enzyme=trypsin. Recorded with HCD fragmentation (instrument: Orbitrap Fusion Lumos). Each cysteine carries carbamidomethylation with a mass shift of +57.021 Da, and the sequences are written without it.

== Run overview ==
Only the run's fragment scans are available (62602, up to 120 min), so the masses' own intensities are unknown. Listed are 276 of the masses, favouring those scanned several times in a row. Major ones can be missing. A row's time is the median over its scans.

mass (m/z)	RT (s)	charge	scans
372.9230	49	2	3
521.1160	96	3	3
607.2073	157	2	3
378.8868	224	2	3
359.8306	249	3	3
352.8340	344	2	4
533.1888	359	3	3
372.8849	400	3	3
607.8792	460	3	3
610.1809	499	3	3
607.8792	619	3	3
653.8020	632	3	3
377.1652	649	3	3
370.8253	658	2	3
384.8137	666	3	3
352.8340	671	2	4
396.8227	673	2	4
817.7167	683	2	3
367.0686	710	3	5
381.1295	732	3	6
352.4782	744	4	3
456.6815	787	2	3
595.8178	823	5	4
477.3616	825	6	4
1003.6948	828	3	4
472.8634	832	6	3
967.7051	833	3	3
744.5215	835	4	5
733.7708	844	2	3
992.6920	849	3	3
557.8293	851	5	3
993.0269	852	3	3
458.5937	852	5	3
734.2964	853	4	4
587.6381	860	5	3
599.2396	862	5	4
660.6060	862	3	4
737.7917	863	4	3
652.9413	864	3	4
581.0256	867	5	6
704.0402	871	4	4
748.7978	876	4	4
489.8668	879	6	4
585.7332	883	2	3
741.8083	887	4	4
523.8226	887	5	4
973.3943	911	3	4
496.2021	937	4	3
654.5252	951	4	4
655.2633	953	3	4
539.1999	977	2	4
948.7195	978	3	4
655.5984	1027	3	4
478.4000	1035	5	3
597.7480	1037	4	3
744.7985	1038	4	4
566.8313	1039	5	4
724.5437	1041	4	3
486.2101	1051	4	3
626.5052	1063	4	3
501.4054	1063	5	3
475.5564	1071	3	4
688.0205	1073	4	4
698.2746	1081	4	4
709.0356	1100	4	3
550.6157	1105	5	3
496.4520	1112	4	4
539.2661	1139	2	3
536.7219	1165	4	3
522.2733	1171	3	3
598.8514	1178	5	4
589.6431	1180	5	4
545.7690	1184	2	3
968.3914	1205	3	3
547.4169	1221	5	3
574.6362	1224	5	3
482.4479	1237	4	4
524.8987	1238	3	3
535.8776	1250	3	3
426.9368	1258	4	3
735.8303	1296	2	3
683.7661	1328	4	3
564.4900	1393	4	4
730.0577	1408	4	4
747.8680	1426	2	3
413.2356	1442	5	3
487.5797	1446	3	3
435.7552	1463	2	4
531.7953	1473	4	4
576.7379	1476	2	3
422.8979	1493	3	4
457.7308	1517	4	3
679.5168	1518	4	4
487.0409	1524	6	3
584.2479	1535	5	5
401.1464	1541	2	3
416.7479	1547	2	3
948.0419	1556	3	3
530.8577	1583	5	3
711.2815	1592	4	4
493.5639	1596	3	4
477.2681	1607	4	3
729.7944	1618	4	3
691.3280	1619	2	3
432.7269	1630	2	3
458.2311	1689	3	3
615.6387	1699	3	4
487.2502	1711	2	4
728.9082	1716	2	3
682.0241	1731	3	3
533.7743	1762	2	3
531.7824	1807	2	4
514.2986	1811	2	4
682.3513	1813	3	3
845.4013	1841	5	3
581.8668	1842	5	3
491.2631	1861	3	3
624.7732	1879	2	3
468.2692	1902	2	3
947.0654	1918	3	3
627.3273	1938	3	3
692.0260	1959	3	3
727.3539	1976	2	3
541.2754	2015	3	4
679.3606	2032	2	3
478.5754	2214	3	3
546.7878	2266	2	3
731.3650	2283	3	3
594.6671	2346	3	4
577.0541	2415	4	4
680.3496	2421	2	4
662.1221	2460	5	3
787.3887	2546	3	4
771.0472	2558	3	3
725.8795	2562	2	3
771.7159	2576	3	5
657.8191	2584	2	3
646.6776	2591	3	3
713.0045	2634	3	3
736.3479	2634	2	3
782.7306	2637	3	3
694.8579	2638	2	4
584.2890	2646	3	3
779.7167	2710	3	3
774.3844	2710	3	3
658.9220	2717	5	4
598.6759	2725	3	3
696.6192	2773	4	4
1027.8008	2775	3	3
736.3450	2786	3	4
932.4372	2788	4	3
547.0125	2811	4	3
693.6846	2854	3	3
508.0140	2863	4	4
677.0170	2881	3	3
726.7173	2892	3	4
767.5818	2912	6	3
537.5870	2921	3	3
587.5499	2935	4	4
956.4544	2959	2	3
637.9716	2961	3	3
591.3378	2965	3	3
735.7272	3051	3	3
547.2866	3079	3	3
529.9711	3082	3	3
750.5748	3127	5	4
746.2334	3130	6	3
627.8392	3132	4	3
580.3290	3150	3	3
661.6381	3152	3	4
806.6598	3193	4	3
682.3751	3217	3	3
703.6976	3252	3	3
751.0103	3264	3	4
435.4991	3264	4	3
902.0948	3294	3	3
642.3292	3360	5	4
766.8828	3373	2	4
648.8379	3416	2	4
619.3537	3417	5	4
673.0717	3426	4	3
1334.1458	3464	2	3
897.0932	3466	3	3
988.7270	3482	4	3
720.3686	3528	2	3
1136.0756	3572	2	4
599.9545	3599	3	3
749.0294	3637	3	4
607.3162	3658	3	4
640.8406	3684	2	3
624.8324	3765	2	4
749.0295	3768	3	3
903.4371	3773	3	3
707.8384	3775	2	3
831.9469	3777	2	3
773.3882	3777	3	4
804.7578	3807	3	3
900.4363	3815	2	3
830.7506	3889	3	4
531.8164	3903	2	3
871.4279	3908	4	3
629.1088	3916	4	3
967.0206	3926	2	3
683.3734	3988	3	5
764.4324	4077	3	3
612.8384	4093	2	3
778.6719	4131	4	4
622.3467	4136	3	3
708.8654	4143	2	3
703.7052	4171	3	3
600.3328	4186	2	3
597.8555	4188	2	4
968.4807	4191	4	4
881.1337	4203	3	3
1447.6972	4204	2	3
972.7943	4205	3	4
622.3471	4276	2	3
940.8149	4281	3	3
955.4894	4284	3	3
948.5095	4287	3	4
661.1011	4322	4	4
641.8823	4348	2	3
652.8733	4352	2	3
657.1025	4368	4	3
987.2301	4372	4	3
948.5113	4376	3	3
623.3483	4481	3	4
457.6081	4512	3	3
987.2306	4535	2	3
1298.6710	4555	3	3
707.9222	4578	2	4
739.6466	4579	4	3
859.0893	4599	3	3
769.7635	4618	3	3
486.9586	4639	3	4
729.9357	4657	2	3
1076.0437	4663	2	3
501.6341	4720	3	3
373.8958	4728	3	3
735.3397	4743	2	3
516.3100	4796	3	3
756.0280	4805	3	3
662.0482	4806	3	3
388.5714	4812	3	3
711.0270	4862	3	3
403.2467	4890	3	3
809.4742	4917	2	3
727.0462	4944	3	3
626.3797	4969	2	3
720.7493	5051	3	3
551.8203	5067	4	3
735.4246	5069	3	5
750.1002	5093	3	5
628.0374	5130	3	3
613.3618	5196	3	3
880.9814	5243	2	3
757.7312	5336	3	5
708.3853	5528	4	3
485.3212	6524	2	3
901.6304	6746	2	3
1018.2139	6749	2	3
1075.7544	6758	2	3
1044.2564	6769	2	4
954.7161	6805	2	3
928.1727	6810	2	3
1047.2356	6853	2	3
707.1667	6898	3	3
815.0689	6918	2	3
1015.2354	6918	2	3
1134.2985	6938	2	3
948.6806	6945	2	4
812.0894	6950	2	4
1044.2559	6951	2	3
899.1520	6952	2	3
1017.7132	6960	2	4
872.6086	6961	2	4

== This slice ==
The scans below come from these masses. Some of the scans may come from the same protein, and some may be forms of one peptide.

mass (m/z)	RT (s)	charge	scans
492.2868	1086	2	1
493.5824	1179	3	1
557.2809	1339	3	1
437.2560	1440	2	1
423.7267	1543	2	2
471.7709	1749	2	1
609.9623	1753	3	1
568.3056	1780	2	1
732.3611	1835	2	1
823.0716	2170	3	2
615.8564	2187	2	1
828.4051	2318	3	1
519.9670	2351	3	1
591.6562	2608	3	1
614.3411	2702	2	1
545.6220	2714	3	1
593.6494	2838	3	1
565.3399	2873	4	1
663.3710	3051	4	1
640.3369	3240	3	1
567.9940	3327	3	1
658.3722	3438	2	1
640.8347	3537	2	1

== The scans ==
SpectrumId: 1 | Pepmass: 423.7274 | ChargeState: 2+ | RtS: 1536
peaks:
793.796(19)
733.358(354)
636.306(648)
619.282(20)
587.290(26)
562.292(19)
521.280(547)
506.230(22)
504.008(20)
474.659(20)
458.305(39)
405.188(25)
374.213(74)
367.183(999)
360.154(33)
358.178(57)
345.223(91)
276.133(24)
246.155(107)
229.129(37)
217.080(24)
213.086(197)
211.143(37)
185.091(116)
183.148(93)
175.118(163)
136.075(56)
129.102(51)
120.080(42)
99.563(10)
Likeliest peptide: IPDFQAR
Reliability: near certain
Also possible: none close
Peak identities:
- 120.080: Imm-F
- 175.118: y(1)
- 183.148: a(2)
- 185.091: internal-PD-CO
- 211.143: b(2)
- 213.086: internal-PD
- 229.129: y(2)-NH3
- 246.155: y(2)
- 276.133: internal-FQ
- 358.178: y(6)-H2O++
- 360.154: internal-PDF
- 367.183: y(6)++
- 374.213: y(3)
- 521.280: y(4)
- 619.282: y(5)-NH3
- 636.306: y(5)
- 733.358: y(6)

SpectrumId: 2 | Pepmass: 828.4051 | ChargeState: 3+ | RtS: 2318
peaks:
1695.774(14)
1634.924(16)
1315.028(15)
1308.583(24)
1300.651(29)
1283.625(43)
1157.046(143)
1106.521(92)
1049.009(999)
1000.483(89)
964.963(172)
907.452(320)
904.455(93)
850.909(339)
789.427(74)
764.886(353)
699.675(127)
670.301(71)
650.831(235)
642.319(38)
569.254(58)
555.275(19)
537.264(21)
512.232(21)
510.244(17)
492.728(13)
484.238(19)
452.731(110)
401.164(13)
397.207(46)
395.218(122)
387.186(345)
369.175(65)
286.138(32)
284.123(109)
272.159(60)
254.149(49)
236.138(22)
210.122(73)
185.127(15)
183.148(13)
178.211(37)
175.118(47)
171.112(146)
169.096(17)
Likeliest peptide: GITDPEINVEASPLHLAEM(+15.99)M(+15.99)QR
Reliability: long shot
Also possible: GITPDEINVEASPLHLAEM(+15.99)M(+15.99)QR - long shot
Peak identities (first sequence):
- 171.112: b(2)
- 175.118: y(1)
- 185.127: internal-LA
- 254.149: b(3)-H2O
- 272.159: b(3)
- 369.175: b(4)-H2O
- 387.186: b(4)
- 484.238: b(5)
- 1000.483: y(17)++
- 1049.009: y(18)++
- 1106.521: y(19)++
- 1157.046: y(20)++

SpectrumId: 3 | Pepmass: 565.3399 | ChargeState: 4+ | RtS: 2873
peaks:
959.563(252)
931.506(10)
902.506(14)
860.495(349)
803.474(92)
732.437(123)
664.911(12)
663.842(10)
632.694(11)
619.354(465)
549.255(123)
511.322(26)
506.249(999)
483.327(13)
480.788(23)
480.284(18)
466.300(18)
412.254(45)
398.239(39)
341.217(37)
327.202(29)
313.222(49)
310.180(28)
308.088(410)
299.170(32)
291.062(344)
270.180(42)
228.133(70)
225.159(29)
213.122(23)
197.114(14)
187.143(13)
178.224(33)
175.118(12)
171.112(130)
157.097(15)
Likeliest peptide: NLIGIQTLGTFTPVLIALAFR
Reliability: long shot
Also possible: none close
Peak identities:
- 175.118: y(1)
- 197.114: y(3)++
- 228.133: b(2)
- 313.222: a(3)
- 341.217: b(3)
- 398.239: b(4)
- 480.284: y(18)++++
- 483.327: a(5)
- 511.322: b(5)
- 959.563: y(18)++

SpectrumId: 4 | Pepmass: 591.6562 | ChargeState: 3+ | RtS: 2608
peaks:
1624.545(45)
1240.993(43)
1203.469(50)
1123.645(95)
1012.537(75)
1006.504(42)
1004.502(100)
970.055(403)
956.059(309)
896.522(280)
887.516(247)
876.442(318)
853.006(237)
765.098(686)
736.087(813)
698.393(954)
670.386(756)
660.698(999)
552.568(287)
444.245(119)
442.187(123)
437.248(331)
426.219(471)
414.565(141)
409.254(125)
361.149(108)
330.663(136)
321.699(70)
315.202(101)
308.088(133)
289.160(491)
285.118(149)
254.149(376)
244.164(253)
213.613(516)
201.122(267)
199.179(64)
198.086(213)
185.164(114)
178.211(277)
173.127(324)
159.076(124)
Likeliest peptide: SDRLVVVQDFAVEAPK
Reliability: very likely
Also possible: none close
Peak identities:
- 244.164: y(2)
- 315.202: y(3)
- 444.245: y(4)
- 670.386: b(6)
- 876.442: y(8)
- 1004.502: y(9)
- 1012.537: b(9)

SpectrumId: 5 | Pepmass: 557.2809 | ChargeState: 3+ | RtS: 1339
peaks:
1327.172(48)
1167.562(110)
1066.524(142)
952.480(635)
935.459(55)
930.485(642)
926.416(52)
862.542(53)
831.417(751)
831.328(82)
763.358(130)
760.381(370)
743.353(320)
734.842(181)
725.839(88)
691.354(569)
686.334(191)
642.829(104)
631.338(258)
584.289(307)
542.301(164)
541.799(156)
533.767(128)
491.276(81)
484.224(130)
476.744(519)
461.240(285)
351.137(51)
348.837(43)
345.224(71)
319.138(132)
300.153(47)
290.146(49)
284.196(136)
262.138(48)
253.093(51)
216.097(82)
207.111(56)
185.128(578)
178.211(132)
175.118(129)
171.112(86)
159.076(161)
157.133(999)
Likeliest peptide: ALNGFTNPSTNSYKR
Reliability: very likely
Also possible: none close
Peak identities:
- 157.133: a(2)
- 175.118: y(1)
- 185.128: b(2)
- 216.097: internal-TN
- 319.138: internal-NGF
- 476.744: y(8)++
- 533.767: y(9)++
- 584.289: y(10)++
- 686.334: y(12)++
- 734.842: y(13)-NH3++
- 743.353: y(13)++
- 935.459: y(8)-NH3
- 952.480: y(8)
- 1066.524: y(9)
- 1167.562: y(10)
Apparently also in the isolation window: AIVAEVNEAAK/2 at m/z 557.81, with b(3) 284.196, y(6) 631.338, y(7) 760.381, y(8) 831.417, y(9) 930.485

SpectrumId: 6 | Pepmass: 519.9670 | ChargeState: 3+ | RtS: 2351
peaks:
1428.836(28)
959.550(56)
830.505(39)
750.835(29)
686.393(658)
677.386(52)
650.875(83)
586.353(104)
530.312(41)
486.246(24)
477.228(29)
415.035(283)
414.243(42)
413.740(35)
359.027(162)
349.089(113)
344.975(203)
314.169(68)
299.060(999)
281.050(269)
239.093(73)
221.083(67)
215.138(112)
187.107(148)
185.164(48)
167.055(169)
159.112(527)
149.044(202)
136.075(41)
Likeliest peptide: SVAELVEKLKNEAK
Reliability: very likely
Also possible: none close
Peak identities:
- 159.112: a(2)
- 187.107: b(2)
- 314.169: internal-AEL
- 586.353: y(10)++
- 650.875: y(11)++
- 677.386: y(12)-H2O++
- 686.393: y(12)++
- 830.505: y(7)
- 959.550: y(8)

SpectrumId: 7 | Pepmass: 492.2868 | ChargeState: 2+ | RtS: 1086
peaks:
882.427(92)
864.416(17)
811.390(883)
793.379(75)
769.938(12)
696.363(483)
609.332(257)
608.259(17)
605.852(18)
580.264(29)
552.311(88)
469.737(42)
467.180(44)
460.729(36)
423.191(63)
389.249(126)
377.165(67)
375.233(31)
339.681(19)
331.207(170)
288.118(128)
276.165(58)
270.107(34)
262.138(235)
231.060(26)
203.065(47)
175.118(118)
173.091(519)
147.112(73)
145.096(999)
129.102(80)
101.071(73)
Likeliest peptide: unidentified
Seems to contain ions of: TADSGYLTR/2 at m/z 492.24, with b(2) 173.091, y(1) 175.118, y(2) 276.165, b(3) 288.118, y(3) 389.249, y(4) 552.311, y(5) 609.332, y(6) 696.363, y(7) 811.390, y(8) 882.427

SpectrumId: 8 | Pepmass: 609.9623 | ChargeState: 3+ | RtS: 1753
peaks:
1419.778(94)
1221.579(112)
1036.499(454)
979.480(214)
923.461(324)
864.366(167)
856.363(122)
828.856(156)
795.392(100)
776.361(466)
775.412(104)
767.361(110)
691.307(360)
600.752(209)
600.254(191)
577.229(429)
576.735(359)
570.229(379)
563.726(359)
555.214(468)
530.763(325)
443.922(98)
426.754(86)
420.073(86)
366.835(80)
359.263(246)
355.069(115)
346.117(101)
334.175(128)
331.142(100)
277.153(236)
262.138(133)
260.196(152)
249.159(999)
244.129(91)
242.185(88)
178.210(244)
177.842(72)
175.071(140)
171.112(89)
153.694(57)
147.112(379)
Likeliest peptide: YIGICGQGPSDHPDLAK
Reliability: near certain
Also possible: none close
Peak identities:
- 147.112: y(1)
- 249.159: a(2)
- 277.153: b(2)
- 331.142: internal-GIC
- 334.175: b(3)
- 346.117: internal-CGQ
- 691.307: y(13)++
- 767.361: y(15)-H2O++
- 776.361: y(15)++
- 795.392: y(7)
- 979.480: y(9)
- 1036.499: y(10)
- 1221.579: y(12)

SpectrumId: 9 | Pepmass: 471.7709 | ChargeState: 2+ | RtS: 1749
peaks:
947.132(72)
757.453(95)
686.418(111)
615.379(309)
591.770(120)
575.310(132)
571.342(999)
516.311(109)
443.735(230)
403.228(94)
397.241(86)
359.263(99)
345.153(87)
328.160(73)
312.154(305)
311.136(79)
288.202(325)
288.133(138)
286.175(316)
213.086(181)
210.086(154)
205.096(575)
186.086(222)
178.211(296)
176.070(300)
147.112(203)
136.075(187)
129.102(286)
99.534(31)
Likeliest peptide: ANAAVIDLR
Reliability: near certain
Also possible: none close
Peak identities:
- 186.086: b(2)
- 288.202: y(2)
- 311.136: b(4)-NH3
- 328.160: b(4)
- 403.228: y(3)
- 516.311: y(4)
- 615.379: y(5)
- 686.418: y(6)
- 757.453: y(7)

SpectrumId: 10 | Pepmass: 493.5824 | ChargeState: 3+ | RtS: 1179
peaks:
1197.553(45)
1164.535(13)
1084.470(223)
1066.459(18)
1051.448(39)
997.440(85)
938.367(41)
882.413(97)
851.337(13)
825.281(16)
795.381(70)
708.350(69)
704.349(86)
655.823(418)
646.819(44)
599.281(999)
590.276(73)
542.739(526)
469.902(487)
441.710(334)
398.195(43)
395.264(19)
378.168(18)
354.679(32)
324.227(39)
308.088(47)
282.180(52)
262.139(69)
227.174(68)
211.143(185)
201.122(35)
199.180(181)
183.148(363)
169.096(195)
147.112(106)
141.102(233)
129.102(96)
Likeliest peptide: LPAGGQATPMSYTGK
Reliability: toss-up
Also possible: none close
Peak identities:
- 129.102: y(1)-H2O
- 147.112: y(1)
- 183.148: a(2)
- 211.143: b(2)
- 282.180: b(3)
- 590.276: y(12)-H2O++
- 599.281: y(12)++
- 1197.553: y(12)

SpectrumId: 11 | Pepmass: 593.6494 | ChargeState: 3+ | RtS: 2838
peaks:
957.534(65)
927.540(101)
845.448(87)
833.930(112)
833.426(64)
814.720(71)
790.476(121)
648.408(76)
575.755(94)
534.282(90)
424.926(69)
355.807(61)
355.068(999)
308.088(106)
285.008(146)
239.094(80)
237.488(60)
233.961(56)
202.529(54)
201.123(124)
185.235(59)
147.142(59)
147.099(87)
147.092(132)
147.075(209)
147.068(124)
Likeliest peptide: LGFDVNDDIAAPYIKK
Reliability: toss-up
Also possible: none close
Peak identities:
- 648.408: y(5)
- 790.476: y(7)
- 833.426: y(15)++
- 833.930: y(15)++ isotope

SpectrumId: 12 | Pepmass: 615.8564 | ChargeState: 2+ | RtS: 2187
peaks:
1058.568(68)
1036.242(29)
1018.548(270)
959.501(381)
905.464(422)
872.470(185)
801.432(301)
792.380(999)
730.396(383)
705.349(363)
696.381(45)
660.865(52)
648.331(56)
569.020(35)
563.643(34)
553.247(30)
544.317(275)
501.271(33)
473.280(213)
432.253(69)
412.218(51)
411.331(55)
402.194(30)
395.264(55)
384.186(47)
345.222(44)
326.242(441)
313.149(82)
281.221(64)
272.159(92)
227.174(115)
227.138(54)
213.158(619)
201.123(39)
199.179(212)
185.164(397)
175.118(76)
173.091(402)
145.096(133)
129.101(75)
Likeliest peptide: IVITTQESAIR
Reliability: long shot
Also possible: none close
Peak identities:
- 175.118: y(1)
- 185.164: a(2)
- 213.158: b(2)
- 326.242: b(3)
- 872.470: b(8)
- 905.464: y(8)
- 1018.548: y(9)
Apparently also in the isolation window: TAVSAAWAGAGIR/2 at m/z 615.83, with b(2) 173.091, b(3) 272.159, y(3) 345.222, y(5) 473.280, y(6) 544.317, y(7) 730.396, y(8) 801.432, y(10) 959.501, y(11) 1058.568

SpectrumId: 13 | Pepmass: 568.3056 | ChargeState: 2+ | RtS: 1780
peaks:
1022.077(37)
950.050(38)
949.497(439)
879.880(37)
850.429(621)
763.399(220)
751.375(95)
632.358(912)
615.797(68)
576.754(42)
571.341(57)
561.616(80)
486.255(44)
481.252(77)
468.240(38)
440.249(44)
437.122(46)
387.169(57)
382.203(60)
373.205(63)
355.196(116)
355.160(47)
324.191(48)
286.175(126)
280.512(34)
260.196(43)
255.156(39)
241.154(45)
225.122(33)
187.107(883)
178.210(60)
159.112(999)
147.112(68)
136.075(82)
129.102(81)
Likeliest peptide: SVVSMPSSTLK
Reliability: near certain
Also possible: none close
Peak identities:
- 129.102: y(1)-H2O
- 147.112: y(1)
- 159.112: a(2)
- 187.107: b(2)
- 260.196: y(2)
- 286.175: b(3)
- 355.196: b(4)-H2O
- 373.205: b(4)
- 382.203: y(7)++
- 486.255: internal-PSSTL
- 632.358: y(6)
- 763.399: y(7)
- 850.429: y(8)
- 949.497: y(9)

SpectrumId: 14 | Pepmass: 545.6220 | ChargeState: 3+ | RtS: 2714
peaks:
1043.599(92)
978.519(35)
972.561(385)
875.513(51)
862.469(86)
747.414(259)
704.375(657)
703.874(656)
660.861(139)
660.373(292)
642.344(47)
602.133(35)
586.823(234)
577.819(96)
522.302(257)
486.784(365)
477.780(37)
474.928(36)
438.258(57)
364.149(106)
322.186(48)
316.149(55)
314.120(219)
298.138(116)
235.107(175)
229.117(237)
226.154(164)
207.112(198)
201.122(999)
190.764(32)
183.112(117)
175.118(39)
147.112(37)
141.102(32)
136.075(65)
Likeliest peptide: DLSFEAPKSPQIFR
Reliability: near certain
Also possible: none close
Peak identities:
- 175.118: y(1)
- 201.122: a(2)
- 207.112: internal-SF-CO
- 226.154: internal-PK
- 229.117: b(2)
- 235.107: internal-SF
- 298.138: b(3)-H2O
- 316.149: b(3)
- 322.186: y(2)
- 364.149: internal-SFE
- 438.258: y(7)++
- 477.780: y(8)-H2O++
- 486.784: y(8)++
- 522.302: y(9)++
- 577.819: y(10)-H2O++
- 586.823: y(10)++
- 703.874: y(12)++
- 704.375: y(12)++ isotope
- 747.414: y(6)
- 875.513: y(7)
- 972.561: y(8)
- 1043.599: y(9)

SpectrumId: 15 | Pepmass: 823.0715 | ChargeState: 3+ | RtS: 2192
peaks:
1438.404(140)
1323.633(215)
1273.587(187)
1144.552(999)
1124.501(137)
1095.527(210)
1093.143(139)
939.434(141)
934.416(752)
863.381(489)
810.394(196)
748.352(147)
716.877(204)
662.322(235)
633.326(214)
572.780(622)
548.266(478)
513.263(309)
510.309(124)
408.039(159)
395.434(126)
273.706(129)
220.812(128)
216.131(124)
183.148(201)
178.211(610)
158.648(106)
Likeliest peptide: unidentified

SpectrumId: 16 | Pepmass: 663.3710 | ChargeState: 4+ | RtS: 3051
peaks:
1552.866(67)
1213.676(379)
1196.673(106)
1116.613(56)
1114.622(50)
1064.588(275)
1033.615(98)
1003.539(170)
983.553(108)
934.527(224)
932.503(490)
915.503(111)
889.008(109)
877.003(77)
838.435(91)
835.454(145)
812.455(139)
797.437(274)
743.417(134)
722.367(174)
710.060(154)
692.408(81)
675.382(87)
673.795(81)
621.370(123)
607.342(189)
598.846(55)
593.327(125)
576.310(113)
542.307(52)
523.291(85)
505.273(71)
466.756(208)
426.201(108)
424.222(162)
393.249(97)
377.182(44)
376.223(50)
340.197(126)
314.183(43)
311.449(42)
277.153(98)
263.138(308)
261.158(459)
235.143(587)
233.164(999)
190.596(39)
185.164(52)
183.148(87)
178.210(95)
Likeliest peptide: FLYVYVNKAPNKPLAPLEAEFVK
Reliability: near certain
Also possible: none close
Peak identities:
- 233.164: a(2)
- 235.143: internal-YV-CO
- 261.158: b(2)
- 263.138: internal-YV
- 277.153: internal-LY
- 314.183: internal-NKA
- 340.197: internal-PNK
- 376.223: y(3)-NH3
- 377.182: internal-YVN
- 393.249: y(3)
- 424.222: b(3)
- 426.201: internal-YVY
- 466.756: y(8)++
- 505.273: b(4)-H2O
- 523.291: b(4)
- 593.327: y(5)
- 607.342: y(11)++
- 621.370: internal-PNKPLA
- 710.060: y(19)+++
- 722.367: y(6)
- 797.437: y(21)+++
- 812.455: y(15)++
- 835.454: y(7)
- 932.503: y(8)
- 1003.539: y(9)
- 1064.588: y(19)++
- 1213.676: y(11)
- 1552.866: y(14)

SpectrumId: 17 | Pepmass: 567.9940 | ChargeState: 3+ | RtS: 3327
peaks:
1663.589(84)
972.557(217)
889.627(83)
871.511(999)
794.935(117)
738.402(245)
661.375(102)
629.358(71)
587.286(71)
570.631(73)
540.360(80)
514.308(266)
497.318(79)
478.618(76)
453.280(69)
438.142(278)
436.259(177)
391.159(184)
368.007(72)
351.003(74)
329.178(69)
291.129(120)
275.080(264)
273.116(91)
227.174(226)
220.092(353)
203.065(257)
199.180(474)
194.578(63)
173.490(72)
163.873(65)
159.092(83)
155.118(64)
Likeliest peptide: ILFENLTPLFPNKR
Reliability: very likely
Also possible: none close
Peak identities:
- 199.180: a(2)
- 227.174: b(2)
- 329.178: internal-NLT
- 391.159: internal-FEN
- 436.259: y(7)++
- 514.308: y(4)
- 661.375: y(5)
- 738.402: y(12)++
- 794.935: y(13)++
- 871.511: y(7)
- 972.557: y(8)

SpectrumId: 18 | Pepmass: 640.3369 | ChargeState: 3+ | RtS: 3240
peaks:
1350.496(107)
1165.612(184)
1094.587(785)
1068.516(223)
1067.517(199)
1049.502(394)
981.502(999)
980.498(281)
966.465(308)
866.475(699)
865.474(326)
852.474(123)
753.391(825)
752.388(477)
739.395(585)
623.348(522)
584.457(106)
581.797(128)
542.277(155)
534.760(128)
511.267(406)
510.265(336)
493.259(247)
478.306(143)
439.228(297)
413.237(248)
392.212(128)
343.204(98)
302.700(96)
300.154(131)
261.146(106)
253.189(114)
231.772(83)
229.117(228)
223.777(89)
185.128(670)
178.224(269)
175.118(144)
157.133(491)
Likeliest peptide: ALALHMDVDTLVFTGSTK
Reliability: very likely
Also possible: none close
Peak identities:
- 157.133: a(2)
- 185.128: b(2)
- 392.212: y(4)
- 493.259: y(5)
- 581.797: b(11)-H2O++
- 739.395: y(7)
- 852.474: y(8)
- 966.465: b(9)
- 1049.502: b(10)-H2O
- 1067.517: b(10)
- 1068.516: b(10) isotope
Apparently also in the isolation window: LALDLEIATYR/2 at m/z 639.36, with y(1) 175.118, b(4) 413.237, y(3) 439.228, y(4) 510.265, y(5) 623.348, y(6) 752.388, y(7) 865.474, y(8) 980.498

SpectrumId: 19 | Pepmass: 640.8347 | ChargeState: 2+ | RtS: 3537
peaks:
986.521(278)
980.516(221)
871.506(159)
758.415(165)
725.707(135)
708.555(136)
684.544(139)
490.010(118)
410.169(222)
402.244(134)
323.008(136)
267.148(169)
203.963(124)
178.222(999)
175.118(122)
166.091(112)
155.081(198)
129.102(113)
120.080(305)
Likeliest peptide: FFDINELGGLR
Reliability: near certain
Also possible: none close
Peak identities:
- 120.080: Imm-F
- 175.118: y(1)
- 267.148: a(2)
- 402.244: y(4)
- 410.169: b(3)
- 758.415: y(7)
- 986.521: y(9)

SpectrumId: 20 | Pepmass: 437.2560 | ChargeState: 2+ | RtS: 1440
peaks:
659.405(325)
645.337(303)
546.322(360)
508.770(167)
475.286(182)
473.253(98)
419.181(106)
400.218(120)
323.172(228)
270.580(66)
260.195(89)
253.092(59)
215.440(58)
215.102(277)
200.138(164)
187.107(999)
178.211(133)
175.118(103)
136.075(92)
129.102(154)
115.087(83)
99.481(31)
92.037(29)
Likeliest peptide: DVIASQIK
Reliability: near certain
Also possible: none close
Peak identities:
- 129.102: y(1)-H2O
- 187.107: a(2)
- 215.102: b(2)
- 260.195: y(2)
- 400.218: internal-IASQ
- 475.286: y(4)
- 546.322: y(5)
- 659.405: y(6)

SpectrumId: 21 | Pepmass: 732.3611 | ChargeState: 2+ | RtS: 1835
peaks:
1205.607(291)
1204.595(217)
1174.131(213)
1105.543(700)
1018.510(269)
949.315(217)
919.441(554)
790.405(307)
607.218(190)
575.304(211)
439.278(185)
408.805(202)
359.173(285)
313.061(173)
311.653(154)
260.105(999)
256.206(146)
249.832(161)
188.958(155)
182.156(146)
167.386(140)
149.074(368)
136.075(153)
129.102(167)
Likeliest peptide: MQVSVENTSALER
Reliability: near certain
Also possible: none close
Peak identities:
- 260.105: b(2)
- 359.173: b(3)
- 575.304: y(5)
- 790.405: y(7)
- 919.441: y(8)
- 1018.510: y(9)
- 1105.543: y(10)
- 1204.595: y(11)
- 1205.607: y(11) isotope

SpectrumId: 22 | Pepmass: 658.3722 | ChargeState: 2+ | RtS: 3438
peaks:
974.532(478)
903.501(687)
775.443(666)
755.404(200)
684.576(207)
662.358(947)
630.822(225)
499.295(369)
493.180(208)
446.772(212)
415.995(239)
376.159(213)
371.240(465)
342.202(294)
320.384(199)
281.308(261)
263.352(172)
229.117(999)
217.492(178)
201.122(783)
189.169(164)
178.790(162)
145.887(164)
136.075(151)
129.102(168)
Likeliest peptide: DLLAQLYQPVR
Reliability: near certain
Also possible: none close
Peak identities:
- 136.075: Imm-Y
- 201.122: a(2)
- 229.117: b(2)
- 342.202: b(3)
- 371.240: y(3)
- 499.295: y(4)
- 662.358: y(5)
- 775.443: y(6)
- 903.501: y(7)
- 974.532: y(8)

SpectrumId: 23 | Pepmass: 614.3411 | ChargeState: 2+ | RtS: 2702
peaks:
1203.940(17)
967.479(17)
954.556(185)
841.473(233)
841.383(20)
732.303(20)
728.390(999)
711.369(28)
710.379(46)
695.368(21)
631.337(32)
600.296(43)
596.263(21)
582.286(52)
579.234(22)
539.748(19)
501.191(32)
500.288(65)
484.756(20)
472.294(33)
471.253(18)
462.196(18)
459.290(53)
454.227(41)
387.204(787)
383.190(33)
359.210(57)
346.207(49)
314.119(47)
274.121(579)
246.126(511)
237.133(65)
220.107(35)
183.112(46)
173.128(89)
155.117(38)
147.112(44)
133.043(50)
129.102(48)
Likeliest peptide: CLLLPGDLAQK
Reliability: near certain
Also possible: none close
Peak identities:
- 129.102: y(1)-H2O
- 133.043: a(1)
- 147.112: y(1)
- 246.126: a(2)
- 274.121: b(2)
- 346.207: y(3)
- 359.210: a(3)
- 383.190: internal-LPGD
- 387.204: b(3)
- 454.227: internal-PGDLA
- 459.290: y(4)
- 472.294: a(4)
- 500.288: b(4)
- 582.286: internal-PGDLAQ
- 631.337: y(6)
- 710.379: y(7)-H2O
- 711.369: y(7)-NH3
- 728.390: y(7)
- 841.473: y(8)
- 954.556: y(9)

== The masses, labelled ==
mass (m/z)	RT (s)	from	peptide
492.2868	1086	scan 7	unknown
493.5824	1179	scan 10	LPAGGQATPMSYTGK (uncertain)
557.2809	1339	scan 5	ALNGFTNPSTNSYKR
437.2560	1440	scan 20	DVIASQIK
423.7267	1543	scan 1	IPDFQAR
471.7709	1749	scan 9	ANAAVIDLR
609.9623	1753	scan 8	YIGICGQGPSDHPDLAK
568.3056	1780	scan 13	SVVSMPSSTLK
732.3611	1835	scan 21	MQVSVENTSALER
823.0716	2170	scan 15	unknown
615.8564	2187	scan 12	IVITTQESAIR (only a guess)
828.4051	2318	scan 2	GITDPEINVEASPLHLAEM(+15.99)M(+15.99)QR (only a guess)
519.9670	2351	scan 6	SVAELVEKLKNEAK
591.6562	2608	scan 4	SDRLVVVQDFAVEAPK
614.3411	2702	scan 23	CLLLPGDLAQK
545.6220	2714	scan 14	DLSFEAPKSPQIFR
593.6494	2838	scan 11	LGFDVNDDIAAPYIKK (uncertain)
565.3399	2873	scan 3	NLIGIQTLGTFTPVLIALAFR (only a guess)
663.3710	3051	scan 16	FLYVYVNKAPNKPLAPLEAEFVK
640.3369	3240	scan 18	ALALHMDVDTLVFTGSTK
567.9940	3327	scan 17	ILFENLTPLFPNKR
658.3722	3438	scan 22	DLLAQLYQPVR
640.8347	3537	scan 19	FFDINELGGLR